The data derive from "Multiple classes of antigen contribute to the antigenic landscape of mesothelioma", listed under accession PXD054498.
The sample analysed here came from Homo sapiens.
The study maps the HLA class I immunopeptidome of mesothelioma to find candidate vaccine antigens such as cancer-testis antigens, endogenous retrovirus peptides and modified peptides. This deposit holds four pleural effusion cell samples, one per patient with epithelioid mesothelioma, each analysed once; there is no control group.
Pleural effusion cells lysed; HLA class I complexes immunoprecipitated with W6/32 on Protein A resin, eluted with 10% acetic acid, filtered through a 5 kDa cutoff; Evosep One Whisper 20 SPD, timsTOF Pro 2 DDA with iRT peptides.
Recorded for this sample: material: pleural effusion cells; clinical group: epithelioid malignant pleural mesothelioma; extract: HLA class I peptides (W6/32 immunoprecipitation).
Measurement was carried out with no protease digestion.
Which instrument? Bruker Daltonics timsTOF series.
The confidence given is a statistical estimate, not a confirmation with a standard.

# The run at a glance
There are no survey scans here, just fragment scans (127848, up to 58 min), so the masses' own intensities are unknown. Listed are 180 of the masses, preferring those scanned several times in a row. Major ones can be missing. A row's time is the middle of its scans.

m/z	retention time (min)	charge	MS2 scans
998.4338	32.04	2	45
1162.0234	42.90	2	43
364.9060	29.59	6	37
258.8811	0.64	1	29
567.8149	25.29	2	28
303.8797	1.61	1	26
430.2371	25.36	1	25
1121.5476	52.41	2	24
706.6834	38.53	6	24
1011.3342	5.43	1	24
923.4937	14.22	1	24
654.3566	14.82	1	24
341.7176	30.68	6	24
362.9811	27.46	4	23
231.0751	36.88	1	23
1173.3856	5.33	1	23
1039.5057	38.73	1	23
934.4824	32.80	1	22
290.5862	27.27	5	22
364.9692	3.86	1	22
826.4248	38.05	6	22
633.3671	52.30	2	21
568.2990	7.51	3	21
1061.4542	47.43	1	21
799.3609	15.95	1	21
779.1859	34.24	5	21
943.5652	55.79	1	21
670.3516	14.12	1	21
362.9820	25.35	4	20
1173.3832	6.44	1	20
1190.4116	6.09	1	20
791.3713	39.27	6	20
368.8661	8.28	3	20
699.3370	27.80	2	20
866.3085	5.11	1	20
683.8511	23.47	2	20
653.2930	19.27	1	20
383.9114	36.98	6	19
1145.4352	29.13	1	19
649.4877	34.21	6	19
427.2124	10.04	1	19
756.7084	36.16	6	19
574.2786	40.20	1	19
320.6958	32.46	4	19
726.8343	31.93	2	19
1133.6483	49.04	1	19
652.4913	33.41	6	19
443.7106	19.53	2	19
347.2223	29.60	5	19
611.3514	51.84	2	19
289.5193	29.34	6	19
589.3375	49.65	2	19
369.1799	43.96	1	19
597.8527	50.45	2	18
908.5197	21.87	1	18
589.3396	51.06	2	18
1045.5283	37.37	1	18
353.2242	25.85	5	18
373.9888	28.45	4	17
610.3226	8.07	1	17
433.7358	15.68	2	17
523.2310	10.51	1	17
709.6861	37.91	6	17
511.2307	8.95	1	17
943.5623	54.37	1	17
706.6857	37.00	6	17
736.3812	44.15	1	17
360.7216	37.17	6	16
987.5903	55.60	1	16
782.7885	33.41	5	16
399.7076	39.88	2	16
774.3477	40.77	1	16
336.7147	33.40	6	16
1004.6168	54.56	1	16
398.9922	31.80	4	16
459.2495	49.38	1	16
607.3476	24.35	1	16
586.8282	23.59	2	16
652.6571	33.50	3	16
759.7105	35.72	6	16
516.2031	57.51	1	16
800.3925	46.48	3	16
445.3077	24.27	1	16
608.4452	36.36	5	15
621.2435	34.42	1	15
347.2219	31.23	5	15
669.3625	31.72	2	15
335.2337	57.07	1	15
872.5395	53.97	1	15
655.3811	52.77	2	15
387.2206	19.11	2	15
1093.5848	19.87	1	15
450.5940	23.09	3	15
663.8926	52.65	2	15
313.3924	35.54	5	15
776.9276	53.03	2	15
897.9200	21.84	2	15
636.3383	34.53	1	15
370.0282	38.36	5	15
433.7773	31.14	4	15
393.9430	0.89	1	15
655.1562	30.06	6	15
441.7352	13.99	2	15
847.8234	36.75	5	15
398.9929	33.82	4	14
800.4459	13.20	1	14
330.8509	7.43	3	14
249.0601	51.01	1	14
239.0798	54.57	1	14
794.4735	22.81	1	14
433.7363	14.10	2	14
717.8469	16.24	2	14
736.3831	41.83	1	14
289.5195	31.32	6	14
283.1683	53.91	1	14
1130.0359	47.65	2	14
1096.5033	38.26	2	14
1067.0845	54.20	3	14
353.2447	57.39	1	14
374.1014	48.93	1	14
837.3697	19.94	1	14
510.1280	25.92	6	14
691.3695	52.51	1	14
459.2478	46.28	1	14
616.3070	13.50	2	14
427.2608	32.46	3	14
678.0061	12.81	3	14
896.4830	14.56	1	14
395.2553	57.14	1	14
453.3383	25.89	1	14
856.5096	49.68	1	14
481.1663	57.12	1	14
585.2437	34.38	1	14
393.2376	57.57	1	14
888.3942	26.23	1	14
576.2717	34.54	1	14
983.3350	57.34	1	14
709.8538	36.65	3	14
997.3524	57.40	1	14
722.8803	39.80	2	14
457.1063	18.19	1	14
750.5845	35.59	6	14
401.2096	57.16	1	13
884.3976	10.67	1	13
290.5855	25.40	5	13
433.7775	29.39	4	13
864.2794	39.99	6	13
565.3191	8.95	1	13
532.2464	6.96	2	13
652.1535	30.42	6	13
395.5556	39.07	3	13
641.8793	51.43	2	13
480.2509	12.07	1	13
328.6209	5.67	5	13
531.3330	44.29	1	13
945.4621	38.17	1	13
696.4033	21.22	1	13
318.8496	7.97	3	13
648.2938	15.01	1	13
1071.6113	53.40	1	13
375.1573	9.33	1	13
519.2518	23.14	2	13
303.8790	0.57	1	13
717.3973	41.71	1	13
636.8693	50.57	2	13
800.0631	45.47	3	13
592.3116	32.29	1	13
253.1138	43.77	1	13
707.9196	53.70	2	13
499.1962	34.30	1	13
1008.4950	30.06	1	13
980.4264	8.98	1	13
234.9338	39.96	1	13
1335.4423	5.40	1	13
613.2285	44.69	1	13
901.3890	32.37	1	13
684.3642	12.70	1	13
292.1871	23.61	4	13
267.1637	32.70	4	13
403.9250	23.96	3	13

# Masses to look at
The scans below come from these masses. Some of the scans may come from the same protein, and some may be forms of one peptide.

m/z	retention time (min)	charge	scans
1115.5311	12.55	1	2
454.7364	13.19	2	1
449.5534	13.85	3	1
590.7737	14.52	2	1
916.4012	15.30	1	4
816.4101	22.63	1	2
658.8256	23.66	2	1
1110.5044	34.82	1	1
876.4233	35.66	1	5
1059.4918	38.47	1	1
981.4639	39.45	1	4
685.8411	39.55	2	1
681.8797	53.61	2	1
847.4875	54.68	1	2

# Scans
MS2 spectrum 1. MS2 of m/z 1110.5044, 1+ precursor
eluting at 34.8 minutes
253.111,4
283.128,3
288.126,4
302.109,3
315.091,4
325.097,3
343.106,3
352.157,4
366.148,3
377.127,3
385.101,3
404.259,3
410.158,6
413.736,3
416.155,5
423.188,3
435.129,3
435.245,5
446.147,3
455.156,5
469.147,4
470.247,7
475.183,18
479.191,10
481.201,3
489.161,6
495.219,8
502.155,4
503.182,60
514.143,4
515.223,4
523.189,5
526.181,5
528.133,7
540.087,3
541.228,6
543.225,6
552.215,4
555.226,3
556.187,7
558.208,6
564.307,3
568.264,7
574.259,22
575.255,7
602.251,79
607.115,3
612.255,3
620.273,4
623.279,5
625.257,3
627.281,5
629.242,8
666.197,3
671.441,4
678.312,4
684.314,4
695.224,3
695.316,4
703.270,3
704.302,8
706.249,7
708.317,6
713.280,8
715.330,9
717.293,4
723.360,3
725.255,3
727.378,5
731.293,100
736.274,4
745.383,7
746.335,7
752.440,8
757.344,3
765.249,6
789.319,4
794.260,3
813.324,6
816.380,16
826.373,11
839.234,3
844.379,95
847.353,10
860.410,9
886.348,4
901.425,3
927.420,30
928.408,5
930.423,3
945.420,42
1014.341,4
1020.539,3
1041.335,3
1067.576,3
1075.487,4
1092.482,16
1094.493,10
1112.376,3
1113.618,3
Proposed sequence: SYDHVELTF
Estimated confidence: 0.99
Protein: WW domain-binding protein 2 (WBP2, Q969T9)
What each peak is: 731.29 (b_6), 844.38 (b_7), 602.25 (b_5), 503.18 (b_4), 945.42 (b_8), 927.42 (b_8-H2O), 574.26 (a_5), 475.18 (a_4), 1092.48 (prec-H2O), 816.38 (a_7), 826.37 (b_7-H2O), 860.41 (y_7), 713.28 (b_6-H2O), 745.38 (y_6), 575.26 (a_5 isotope), 416.16 (int(YDH)), 928.41 (b_8-H2O isotope), 727.38 (y_6-H2O), 515.22 (int(YDHV)), 352.16 (int(DHV)), 481.20 (int(DHVE))

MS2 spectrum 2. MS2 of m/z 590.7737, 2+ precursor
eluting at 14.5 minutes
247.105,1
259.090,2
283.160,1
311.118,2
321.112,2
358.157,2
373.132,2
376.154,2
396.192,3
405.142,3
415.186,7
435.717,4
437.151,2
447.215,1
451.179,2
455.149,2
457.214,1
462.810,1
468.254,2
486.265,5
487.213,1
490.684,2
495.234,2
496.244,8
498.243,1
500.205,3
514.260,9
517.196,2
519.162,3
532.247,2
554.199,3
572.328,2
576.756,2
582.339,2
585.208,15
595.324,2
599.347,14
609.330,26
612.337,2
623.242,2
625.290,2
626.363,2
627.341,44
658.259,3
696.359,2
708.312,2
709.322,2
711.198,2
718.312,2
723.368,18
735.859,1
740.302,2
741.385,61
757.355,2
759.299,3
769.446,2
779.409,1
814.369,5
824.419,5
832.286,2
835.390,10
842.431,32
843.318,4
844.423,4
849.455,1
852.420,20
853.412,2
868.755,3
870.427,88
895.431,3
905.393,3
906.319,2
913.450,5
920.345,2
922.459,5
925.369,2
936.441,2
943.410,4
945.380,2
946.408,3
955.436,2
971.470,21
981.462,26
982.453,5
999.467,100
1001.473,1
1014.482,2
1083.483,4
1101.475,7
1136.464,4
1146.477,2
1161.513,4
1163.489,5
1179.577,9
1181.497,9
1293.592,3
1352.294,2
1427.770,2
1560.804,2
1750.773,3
Proposed sequence: EERVINEEY
Estimated confidence: 0.99
Protein: Histone-binding protein RBBP4 (RBBP4, Q09028) (or a close relative)
What each peak is: 999.47 (b_8), 870.43 (b_7), 741.39 (b_6), 627.34 (b_5), 842.43 (a_7), 609.33 (b_5-H2O), 981.46 (b_8-H2O), 971.47 (a_8), 852.42 (b_7-H2O), 723.37 (b_6-H2O), 599.35 (a_5), 514.26 (b_4), 496.24 (b_4-H2O), 415.19 (b_3), 486.27 (a_4), 922.46 (y_7), 982.45 (b_8-NH3), 435.72 (b_7++), 554.20 (y_4), 373.13 (int(NEE)), 853.41 (b_7-NH3), 311.12 (y_2), 259.09 (b_2)

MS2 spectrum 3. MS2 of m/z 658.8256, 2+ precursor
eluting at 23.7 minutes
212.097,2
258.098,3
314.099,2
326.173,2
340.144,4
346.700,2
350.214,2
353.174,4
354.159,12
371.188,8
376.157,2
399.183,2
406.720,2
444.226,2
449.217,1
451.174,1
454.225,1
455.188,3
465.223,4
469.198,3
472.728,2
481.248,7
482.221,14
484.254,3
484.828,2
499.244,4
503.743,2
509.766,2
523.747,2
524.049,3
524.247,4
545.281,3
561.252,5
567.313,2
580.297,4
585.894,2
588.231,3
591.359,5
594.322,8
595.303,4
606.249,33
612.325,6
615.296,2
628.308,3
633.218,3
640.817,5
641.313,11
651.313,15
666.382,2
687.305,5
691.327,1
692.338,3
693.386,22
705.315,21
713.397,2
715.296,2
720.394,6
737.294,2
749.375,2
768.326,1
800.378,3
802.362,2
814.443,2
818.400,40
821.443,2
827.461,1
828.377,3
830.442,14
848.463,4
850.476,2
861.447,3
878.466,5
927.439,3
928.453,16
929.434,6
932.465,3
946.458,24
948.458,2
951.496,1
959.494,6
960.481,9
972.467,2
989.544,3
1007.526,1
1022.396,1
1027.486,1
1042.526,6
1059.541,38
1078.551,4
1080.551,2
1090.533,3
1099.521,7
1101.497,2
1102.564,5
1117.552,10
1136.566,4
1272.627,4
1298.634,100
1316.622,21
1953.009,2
Proposed sequence: QELQIVHETGY
Estimated confidence: 0.99
Protein: Krueppel-like factor 6 (KLF6, Q99612)
What each peak is: 818.40 (y_7), 1059.54 (y_9), 606.25 (y_5), 946.46 (y_8), 693.39 (b_6-H2O), 705.32 (y_6), 928.45 (y_8-H2O), 482.22 (b_4-NH3), 830.44 (b_7-H2O), 354.16 (b_3-NH3), 1117.55 (b_10-H2O), 960.48 (b_8-NH3), 594.32 (b_5-H2O), 371.19 (b_3), 481.25 (b_4-H2O), 929.43 (y_8-NH3), 612.33 (b_5), 959.49 (b_8-H2O), 1042.53 (y_9-NH3), 687.31 (y_6-H2O), 465.22 (y_8-NH3++), 1078.55 (b_9), 340.14 (y_3), 353.17 (y_6++), 848.46 (b_7), 595.30 (b_5-NH3), 499.24 (b_4), 588.23 (y_5-H2O), 258.10 (b_2), 800.38 (y_7-H2O), 469.20 (y_4), 350.21 (int(IVH)), 451.17 (y_4-H2O)

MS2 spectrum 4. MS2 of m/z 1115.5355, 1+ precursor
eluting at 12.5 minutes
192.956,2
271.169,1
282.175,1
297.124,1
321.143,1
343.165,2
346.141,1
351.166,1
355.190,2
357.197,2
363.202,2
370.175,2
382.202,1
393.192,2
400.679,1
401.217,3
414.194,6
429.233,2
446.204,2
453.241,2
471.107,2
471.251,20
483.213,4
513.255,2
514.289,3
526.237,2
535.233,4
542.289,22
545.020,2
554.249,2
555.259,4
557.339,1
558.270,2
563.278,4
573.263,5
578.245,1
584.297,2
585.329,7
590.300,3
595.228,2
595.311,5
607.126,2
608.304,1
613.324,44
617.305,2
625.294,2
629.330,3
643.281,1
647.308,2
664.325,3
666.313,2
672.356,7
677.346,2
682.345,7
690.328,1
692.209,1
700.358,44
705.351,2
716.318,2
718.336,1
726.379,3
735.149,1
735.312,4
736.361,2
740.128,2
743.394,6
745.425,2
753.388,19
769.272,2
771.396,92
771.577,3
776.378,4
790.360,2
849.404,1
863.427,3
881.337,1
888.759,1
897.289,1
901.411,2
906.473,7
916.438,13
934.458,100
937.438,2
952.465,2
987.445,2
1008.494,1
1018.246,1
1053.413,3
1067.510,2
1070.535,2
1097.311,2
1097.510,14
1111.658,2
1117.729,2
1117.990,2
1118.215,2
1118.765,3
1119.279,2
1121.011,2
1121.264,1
Proposed sequence: KAAEAAASAYY
Estimated confidence: 0.99
Protein: WW domain-binding protein 2 (WBP2, Q969T9)
What each peak is: 934.46 (b_10), 771.40 (b_9), 700.36 (b_8), 613.32 (b_7), 542.29 (b_6), 471.25 (b_5), 753.39 (b_9-H2O), 1097.51 (prec-H2O), 916.44 (b_10-H2O), 906.47 (a_10), 682.35 (b_8-H2O), 672.36 (a_8), 585.33 (a_7), 743.39 (a_9), 595.31 (b_7-H2O), 514.29 (a_6), 716.32 (y_7), 453.24 (b_5-H2O), 987.45 (y_10), 271.17 (b_3)

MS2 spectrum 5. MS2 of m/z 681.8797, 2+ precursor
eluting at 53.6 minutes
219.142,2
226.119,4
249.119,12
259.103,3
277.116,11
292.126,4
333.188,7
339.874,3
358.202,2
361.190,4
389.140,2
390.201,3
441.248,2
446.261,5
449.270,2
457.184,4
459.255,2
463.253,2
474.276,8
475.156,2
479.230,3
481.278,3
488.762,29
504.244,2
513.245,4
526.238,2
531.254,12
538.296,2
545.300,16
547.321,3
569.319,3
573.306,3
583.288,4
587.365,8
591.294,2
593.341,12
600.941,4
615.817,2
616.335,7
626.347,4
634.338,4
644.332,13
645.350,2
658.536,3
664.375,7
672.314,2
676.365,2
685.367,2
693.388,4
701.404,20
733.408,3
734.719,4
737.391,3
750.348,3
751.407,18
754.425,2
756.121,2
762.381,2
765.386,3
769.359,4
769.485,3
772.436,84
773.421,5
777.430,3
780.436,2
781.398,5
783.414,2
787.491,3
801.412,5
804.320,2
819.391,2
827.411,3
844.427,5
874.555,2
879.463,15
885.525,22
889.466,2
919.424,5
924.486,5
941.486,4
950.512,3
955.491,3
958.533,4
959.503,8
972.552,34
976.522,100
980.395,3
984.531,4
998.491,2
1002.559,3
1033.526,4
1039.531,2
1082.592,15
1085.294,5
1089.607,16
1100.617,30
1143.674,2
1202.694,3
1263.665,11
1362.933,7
Proposed sequence: VYQSLANLIRW
Estimated confidence: 0.99
Protein: Rap guanine nucleotide exchange factor 1 (RAPGEF1, Q13905)
What each peak is: 772.44 (y_6), 972.55 (y_8), 1100.62 (y_9), 885.53 (y_7), 701.40 (y_5), 1082.59 (y_9-H2O), 644.33 (b_6-H2O), 1263.67 (y_10), 587.37 (y_4), 474.28 (y_3), 361.19 (y_2), 984.53 (b_9-H2O), 1002.56 (b_9), 573.31 (b_5-H2O), 591.29 (b_5), 889.47 (b_8)

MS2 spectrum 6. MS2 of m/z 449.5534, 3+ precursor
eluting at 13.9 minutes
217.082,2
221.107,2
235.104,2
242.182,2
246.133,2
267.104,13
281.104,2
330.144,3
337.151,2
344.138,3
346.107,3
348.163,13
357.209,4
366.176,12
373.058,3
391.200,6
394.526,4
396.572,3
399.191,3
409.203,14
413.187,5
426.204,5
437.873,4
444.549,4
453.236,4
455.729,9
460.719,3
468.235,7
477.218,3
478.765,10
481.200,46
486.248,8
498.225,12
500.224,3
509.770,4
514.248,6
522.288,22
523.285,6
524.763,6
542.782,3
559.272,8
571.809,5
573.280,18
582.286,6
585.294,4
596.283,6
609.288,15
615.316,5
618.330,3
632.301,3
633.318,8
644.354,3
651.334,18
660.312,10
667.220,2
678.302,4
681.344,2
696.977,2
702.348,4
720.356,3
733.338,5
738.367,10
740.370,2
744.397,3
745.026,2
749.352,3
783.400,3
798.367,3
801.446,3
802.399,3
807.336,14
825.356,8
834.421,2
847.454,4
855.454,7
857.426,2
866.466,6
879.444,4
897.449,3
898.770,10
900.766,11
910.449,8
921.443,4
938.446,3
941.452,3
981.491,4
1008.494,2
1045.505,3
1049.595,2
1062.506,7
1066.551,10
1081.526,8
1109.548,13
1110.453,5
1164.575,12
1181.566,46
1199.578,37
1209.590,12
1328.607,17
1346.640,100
Proposed sequence: HEVDKSELKDF
Estimated confidence: 0.99
Protein: Ras GTPase-activating protein-binding protein 1 (G3BP1, Q13283)
What each peak is: 1346.64 (prec), 481.20 (b_4), 1181.57 (b_10), 522.29 (y_4), 651.33 (y_5), 609.29 (b_5), 807.34 (b_7-H2O), 409.20 (y_3), 267.10 (b_2), 348.16 (b_3-H2O), 1209.59 (y_10), 366.18 (b_3), 1164.58 (b_10-NH3), 738.37 (y_6), 1066.55 (b_9), 910.45 (a_8), 825.36 (b_7), 633.32 (y_5-H2O), 486.25 (int(ELKD)), 1062.51 (y_9-H2O), 523.29 (y_4 isotope), 391.20 (y_3-H2O), 524.76 (b_9-H2O++), 596.28 (y_10-H2O++), 582.29 (b_10-H2O++), 866.47 (y_7), 413.19 (b_7++), 981.49 (y_8), 678.30 (b_6-H2O), 357.21 (int(LKD)), 921.44 (b_8-NH3), 460.72 (b_8-H2O++), 720.36 (y_6-H2O), 938.45 (b_8), 344.14 (int(EVD)), 242.18 (int(LK)), 217.08 (int(SE)), 281.10 (y_2)

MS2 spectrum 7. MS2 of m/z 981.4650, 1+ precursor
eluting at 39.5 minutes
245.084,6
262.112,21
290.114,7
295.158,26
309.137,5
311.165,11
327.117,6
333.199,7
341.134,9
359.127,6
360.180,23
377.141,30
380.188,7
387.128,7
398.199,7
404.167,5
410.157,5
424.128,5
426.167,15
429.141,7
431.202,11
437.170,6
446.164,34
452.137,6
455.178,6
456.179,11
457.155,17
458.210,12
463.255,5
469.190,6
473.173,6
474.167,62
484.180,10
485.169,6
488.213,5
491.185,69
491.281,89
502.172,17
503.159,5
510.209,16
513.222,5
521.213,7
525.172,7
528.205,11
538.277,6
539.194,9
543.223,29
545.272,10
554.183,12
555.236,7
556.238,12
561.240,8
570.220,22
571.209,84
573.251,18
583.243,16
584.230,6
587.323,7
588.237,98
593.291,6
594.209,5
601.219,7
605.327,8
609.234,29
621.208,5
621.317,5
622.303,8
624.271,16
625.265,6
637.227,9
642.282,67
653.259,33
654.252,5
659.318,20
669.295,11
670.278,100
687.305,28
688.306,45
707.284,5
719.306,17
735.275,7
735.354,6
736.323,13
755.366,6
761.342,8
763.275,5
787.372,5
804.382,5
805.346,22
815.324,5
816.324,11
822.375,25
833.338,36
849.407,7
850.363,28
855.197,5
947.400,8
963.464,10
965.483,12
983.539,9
Proposed sequence: NFDNPVYL
Estimated confidence: 0.95
Protein: Very low-density lipoprotein receptor (VLDLR, P98155)
What each peak is: 670.28 (b_6-NH3), 588.24 (b_5), 491.28 (y_4), 571.21 (b_5-NH3), 491.19 (b_4), 474.17 (b_4-NH3), 833.34 (b_7-NH3), 377.14 (b_3), 687.31 (b_6), 850.36 (b_7), 295.16 (y_2), 822.38 (a_7), 570.22 (b_5-H2O), 262.11 (b_2), 669.30 (b_6-H2O), 311.17 (int(NPV)), 963.46 (prec-H2O), 605.33 (y_5), 849.41 (y_7-H2O), 473.17 (b_4-H2O)

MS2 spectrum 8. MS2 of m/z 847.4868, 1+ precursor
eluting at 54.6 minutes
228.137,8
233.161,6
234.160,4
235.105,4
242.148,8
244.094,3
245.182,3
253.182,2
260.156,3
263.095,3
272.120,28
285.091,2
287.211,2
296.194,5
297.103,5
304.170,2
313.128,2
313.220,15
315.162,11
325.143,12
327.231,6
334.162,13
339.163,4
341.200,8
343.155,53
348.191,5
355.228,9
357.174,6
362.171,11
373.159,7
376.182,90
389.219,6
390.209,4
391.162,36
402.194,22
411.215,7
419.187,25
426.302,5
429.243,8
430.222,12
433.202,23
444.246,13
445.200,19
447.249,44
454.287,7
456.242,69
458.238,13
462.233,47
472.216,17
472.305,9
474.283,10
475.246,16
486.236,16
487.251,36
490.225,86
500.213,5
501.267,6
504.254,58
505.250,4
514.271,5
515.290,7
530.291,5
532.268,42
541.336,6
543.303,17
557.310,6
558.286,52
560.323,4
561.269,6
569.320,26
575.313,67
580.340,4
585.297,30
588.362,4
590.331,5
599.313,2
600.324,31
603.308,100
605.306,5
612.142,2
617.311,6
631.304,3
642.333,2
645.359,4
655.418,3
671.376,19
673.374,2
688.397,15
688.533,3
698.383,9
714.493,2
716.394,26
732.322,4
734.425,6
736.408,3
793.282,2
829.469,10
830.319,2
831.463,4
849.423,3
Proposed sequence: IFDVGALL
Estimated confidence: 0.90
Protein: Formin-like protein 1 (FMNL1, O95466)
What each peak is: 603.31 (b_6), 376.18 (b_3), 575.31 (a_6), 343.16 (int(DVGA)), 447.25 (a_4), 532.27 (b_5), 585.30 (b_6-H2O), 272.12 (int(DVG)), 569.32 (y_6-H2O), 716.39 (b_7), 419.19 (int(FDVG)), 475.25 (b_4), 688.40 (a_7), 362.17 (int(FDV)), 829.47 (prec-H2O), 472.31 (y_5), 698.38 (b_7-H2O), 355.23 (y_4-H2O), 242.15 (int(GAL)), 233.16 (a_2), 348.19 (a_3), 514.27 (b_5-H2O), 245.18 (y_2)

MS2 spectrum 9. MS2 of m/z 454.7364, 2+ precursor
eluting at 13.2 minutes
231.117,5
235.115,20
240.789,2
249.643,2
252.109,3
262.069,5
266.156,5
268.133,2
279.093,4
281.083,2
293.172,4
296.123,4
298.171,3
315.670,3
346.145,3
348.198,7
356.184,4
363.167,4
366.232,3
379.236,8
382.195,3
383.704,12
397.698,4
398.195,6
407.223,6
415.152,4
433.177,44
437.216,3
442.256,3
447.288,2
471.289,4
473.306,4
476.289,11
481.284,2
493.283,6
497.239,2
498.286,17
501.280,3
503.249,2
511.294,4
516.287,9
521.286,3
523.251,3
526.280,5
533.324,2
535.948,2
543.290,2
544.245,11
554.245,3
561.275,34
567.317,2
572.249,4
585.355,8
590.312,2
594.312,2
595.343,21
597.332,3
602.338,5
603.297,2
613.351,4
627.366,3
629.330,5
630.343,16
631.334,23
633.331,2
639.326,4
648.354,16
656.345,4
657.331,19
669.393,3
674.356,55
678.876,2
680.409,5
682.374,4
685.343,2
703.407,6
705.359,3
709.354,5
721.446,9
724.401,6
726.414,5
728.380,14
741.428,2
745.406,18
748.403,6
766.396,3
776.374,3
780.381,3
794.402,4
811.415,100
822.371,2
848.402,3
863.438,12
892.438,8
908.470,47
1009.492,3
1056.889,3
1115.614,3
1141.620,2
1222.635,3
Proposed sequence: no reliable match

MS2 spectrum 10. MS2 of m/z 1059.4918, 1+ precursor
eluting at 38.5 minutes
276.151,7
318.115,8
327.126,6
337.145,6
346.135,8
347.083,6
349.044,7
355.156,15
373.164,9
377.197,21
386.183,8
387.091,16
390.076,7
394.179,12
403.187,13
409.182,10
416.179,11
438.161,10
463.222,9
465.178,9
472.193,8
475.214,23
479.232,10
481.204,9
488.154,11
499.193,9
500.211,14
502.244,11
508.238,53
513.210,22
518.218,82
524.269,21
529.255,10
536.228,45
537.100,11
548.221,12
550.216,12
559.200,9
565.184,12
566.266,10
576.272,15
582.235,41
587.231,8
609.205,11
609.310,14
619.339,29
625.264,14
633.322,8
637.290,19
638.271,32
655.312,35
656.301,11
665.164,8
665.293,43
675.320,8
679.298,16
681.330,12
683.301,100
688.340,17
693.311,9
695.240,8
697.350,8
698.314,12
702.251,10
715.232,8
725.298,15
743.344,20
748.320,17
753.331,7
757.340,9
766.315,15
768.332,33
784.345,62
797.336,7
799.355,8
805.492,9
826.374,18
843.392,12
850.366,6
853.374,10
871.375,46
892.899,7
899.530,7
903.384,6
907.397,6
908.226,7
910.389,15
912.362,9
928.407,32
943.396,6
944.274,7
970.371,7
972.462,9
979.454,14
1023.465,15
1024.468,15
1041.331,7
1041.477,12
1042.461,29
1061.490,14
Proposed sequence: SPTSYFTSGL
Estimated confidence: 0.99
Protein: Ribonucleoprotein PTB-binding 1 (RAVER1, Q8IY67)
What each peak is: 683.30 (b_6), 518.22 (b_5-H2O), 784.35 (b_7), 508.24 (a_5), 871.38 (b_8), 536.23 (b_5), 665.29 (b_6-H2O), 655.31 (a_6), 928.41 (b_9), 1042.46 (prec-NH3), 524.27 (y_5), 377.20 (y_4), 910.39 (b_9-H2O), 766.32 (b_7-H2O), 843.39 (a_8), 1041.48 (prec-H2O), 853.37 (b_8-H2O), 373.16 (b_4), 972.46 (y_9), 276.15 (y_3)

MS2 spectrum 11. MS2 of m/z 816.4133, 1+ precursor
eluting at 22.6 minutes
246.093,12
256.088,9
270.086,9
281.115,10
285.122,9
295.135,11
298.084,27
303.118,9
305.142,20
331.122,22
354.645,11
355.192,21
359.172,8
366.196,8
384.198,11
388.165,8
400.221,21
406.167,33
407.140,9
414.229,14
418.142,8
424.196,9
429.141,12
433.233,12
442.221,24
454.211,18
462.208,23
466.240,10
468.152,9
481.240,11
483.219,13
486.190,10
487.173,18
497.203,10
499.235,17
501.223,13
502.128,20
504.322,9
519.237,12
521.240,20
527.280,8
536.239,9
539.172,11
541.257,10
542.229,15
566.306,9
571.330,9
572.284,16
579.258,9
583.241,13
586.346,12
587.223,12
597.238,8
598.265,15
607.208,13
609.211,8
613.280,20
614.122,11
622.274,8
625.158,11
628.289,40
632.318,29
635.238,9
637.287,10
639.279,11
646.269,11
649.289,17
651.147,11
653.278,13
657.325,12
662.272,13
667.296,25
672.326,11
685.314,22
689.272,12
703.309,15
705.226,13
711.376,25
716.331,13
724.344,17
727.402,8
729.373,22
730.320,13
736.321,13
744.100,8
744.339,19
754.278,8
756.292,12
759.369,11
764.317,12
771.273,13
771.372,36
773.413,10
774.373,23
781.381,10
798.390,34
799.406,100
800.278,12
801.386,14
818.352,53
Proposed sequence: SPLGSGEGL
Estimated confidence: 0.90
Protein: Ribonucleoprotein PTB-binding 1 (RAVER1, Q8IY67)
What each peak is: 628.29 (b_7), 798.39 (prec-H2O), 632.32 (y_7), 711.38 (y_8-H2O), 667.30 (b_8-H2O), 442.22 (b_5), 462.21 (y_5), 685.31 (b_8), 729.37 (y_8), 331.12 (int(GSGE)), 355.19 (b_4), 499.24 (b_6), 414.23 (a_5), 501.22 (y_6-H2O), 519.24 (y_6), 481.24 (b_6-H2O), 541.26 (int(PLGSGE))

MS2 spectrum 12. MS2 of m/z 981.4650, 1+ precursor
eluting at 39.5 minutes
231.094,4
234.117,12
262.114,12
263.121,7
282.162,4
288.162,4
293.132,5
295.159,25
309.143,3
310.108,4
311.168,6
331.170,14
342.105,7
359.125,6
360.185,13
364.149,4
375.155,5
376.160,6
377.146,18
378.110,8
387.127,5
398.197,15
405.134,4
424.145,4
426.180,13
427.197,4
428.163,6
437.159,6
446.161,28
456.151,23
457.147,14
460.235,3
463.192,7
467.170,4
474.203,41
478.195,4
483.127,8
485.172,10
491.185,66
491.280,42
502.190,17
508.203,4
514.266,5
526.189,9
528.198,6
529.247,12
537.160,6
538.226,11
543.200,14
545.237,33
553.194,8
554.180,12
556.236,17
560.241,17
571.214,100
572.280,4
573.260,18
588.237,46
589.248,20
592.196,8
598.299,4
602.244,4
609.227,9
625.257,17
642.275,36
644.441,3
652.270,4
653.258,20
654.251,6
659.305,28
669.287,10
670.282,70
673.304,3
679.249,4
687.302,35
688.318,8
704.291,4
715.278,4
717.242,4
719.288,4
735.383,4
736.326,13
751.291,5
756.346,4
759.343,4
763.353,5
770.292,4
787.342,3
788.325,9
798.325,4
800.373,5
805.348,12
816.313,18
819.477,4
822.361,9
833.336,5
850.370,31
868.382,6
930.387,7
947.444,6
Same precursor as scan 7 and at about the same time. The peaks in common include scan 7's b_2, b_3, b_4, b_5, b_6, b_7, y_2 and y_4.
Proposed sequence: NFDNPVYL
Estimated confidence: 0.95
Protein: Very low-density lipoprotein receptor (VLDLR, P98155)
What each peak is: 571.21 (b_5-NH3), 670.28 (b_6-NH3), 491.19 (b_4), 588.24 (b_5), 491.28 (y_4), 687.30 (b_6), 850.37 (b_7), 659.31 (a_6), 295.16 (y_2), 589.25 (b_5 isotope), 377.15 (b_3), 560.24 (a_5), 360.19 (int(PVY)), 262.11 (b_2), 234.12 (a_2), 669.29 (b_6-H2O), 822.36 (a_7), 463.19 (a_4), 311.17 (int(NPV)), 833.34 (b_7-NH3)

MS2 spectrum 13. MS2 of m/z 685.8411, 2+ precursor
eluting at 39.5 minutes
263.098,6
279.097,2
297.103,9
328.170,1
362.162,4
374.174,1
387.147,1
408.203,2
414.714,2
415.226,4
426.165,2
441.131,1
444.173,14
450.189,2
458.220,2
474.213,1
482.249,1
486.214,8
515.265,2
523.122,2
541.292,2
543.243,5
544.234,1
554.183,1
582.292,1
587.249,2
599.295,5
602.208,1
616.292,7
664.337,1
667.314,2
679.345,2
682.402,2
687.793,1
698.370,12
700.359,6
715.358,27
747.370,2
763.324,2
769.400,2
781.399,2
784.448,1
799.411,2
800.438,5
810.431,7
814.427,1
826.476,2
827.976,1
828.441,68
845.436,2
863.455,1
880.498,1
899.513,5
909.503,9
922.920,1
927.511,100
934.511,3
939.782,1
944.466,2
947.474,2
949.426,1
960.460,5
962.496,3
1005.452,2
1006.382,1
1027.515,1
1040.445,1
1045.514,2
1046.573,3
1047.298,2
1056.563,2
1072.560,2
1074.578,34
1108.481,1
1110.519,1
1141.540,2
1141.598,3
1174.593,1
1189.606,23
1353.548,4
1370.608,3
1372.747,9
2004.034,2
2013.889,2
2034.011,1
Proposed sequence: KTPSSDVLVFDY
Estimated confidence: 0.99
Protein: Histone-binding protein RBBP4 (RBBP4, Q09028) (or a close relative)
What each peak is: 927.51 (b_9), 828.44 (b_8), 1074.58 (b_10), 715.36 (b_7), 1189.61 (b_11), 444.17 (y_3), 909.50 (b_9-H2O), 297.10 (y_2), 486.21 (int(PSSDV)), 810.43 (b_8-H2O), 616.29 (b_6), 263.10 (int(FD)), 899.51 (a_9), 800.44 (a_8), 599.30 (int(PSSDVL)), 543.24 (y_4), 1046.57 (a_10), 1056.56 (b_10-H2O), 426.17 (y_3-H2O), 279.10 (y_2-H2O), 1141.54 (y_10), 387.15 (int(PSSD))

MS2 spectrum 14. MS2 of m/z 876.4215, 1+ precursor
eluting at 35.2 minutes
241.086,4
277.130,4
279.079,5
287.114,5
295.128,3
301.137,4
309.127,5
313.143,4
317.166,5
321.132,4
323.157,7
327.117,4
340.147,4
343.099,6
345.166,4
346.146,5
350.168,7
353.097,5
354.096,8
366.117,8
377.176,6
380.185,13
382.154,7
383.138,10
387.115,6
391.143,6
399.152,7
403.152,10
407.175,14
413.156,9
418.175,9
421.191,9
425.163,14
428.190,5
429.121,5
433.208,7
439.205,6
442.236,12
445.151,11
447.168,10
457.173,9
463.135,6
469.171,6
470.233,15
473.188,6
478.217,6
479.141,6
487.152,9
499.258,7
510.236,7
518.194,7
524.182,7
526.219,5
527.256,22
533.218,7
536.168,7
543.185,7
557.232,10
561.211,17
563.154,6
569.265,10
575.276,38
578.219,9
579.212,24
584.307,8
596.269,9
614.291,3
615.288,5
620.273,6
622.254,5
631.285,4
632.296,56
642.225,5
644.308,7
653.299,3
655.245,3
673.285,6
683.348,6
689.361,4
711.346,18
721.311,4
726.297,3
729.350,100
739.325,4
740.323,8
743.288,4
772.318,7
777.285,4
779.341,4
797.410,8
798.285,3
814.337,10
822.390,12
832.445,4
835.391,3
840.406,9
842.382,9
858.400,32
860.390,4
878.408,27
Proposed sequence: FPGPAGPSF
Estimated confidence: 0.99
Protein: Deoxyribonuclease-2-alpha (DNASE2, O00115)
What each peak is: 729.35 (y_8), 632.30 (y_7), 575.28 (y_6), 858.40 (prec-H2O), 527.26 (b_6), 711.35 (b_8), 470.23 (b_5), 380.19 (int(PGPAG)), 442.24 (a_5), 350.17 (y_3), 499.26 (a_6), 683.35 (a_8), 313.14 (int(AGPS)), 614.29 (y_7-H2O)

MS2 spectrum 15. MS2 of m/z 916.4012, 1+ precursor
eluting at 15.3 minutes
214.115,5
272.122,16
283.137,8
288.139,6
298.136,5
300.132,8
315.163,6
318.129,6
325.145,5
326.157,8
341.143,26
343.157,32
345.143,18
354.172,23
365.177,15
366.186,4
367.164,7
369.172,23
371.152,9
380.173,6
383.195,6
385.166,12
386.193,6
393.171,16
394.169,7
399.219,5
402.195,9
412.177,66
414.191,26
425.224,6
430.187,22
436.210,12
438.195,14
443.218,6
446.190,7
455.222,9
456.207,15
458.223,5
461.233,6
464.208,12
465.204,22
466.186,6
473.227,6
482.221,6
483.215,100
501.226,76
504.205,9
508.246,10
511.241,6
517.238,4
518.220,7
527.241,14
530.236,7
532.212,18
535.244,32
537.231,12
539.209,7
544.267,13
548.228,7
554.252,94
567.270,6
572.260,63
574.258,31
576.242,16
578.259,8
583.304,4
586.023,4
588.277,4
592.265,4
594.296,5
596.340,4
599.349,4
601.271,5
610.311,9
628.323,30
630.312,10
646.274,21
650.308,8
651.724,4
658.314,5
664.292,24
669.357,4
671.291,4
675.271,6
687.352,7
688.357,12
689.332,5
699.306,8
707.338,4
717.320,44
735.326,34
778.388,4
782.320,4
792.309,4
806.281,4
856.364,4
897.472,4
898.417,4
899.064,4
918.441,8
Relative to scan 4, this peptide measures about 199.13 Da lighter. Moved by the same mass: that scan's b_5 to 272.12 (b_3 here), b_6 to 343.16 (b_4 here), b_7 to 414.19 (b_5 here), b_8 to 501.23 (b_6 here), b_9 to 572.26 (b_7 here).
Proposed sequence: AEAAASAYY
Estimated confidence: 0.60
Alternatives: LNDSAAYY 0.40
Protein: WW domain-binding protein 2 (WBP2, Q969T9), if the peptide is right
What each peak is for the leading candidate: 483.22 (b_6-H2O), 554.25 (b_7-H2O), 501.23 (b_6), 572.26 (b_7), 717.32 (b_8-H2O), 735.33 (b_8), 343.16 (b_4), 574.26 (y_5), 414.19 (b_5), 345.14 (y_2), 393.17 (int(ASAY)), 272.12 (b_3), 544.27 (a_7), 394.17 (int(ASAY) isotope), 315.16 (a_4), 473.23 (a_6), 214.12 (int(AAA)), 325.15 (b_4-H2O), 707.34 (a_8)

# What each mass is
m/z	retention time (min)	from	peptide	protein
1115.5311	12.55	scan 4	KAAEAAASAYY	WBP2
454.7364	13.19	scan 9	no label	-
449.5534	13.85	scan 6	HEVDKSELKDF	G3BP1
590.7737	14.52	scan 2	EERVINEEY	RBBP4 (or a close relative)
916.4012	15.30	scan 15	AEAAASAYY (uncertain)	WBP2, if the peptide is right
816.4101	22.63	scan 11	SPLGSGEGL	RAVER1
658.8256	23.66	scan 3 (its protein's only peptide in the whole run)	QELQIVHETGY	KLF6 (rests on one peptide)
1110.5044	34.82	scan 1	SYDHVELTF	WBP2
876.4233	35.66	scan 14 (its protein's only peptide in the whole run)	FPGPAGPSF	DNASE2 (rests on one peptide)
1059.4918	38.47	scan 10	SPTSYFTSGL	RAVER1
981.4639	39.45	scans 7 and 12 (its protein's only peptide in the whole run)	NFDNPVYL	VLDLR (rests on one peptide)
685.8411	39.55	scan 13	KTPSSDVLVFDY	RBBP4 (or a close relative)
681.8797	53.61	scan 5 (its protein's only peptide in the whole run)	VYQSLANLIRW	RAPGEF1 (rests on one peptide)
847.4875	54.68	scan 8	IFDVGALL	FMNL1

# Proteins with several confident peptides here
- Scans 1 and 4: 2 peptides of WW domain-binding protein 2 (WBP2, Q969T9). These scans cover residues 24-32 and 222-232 of its 261 residues. Scan 15 may belong here too.
- Scans 2 and 13: 2 peptides of Histone-binding protein RBBP4 (RBBP4, Q09028). These scans cover residues 13-21 and 143-154 of its 425 residues. Each could also come from a close relative.
- Scans 10 and 11: 2 peptides of Ribonucleoprotein PTB-binding 1 (RAVER1, Q8IY67). These scans cover residues 487-496 and 512-520 of its 606 residues.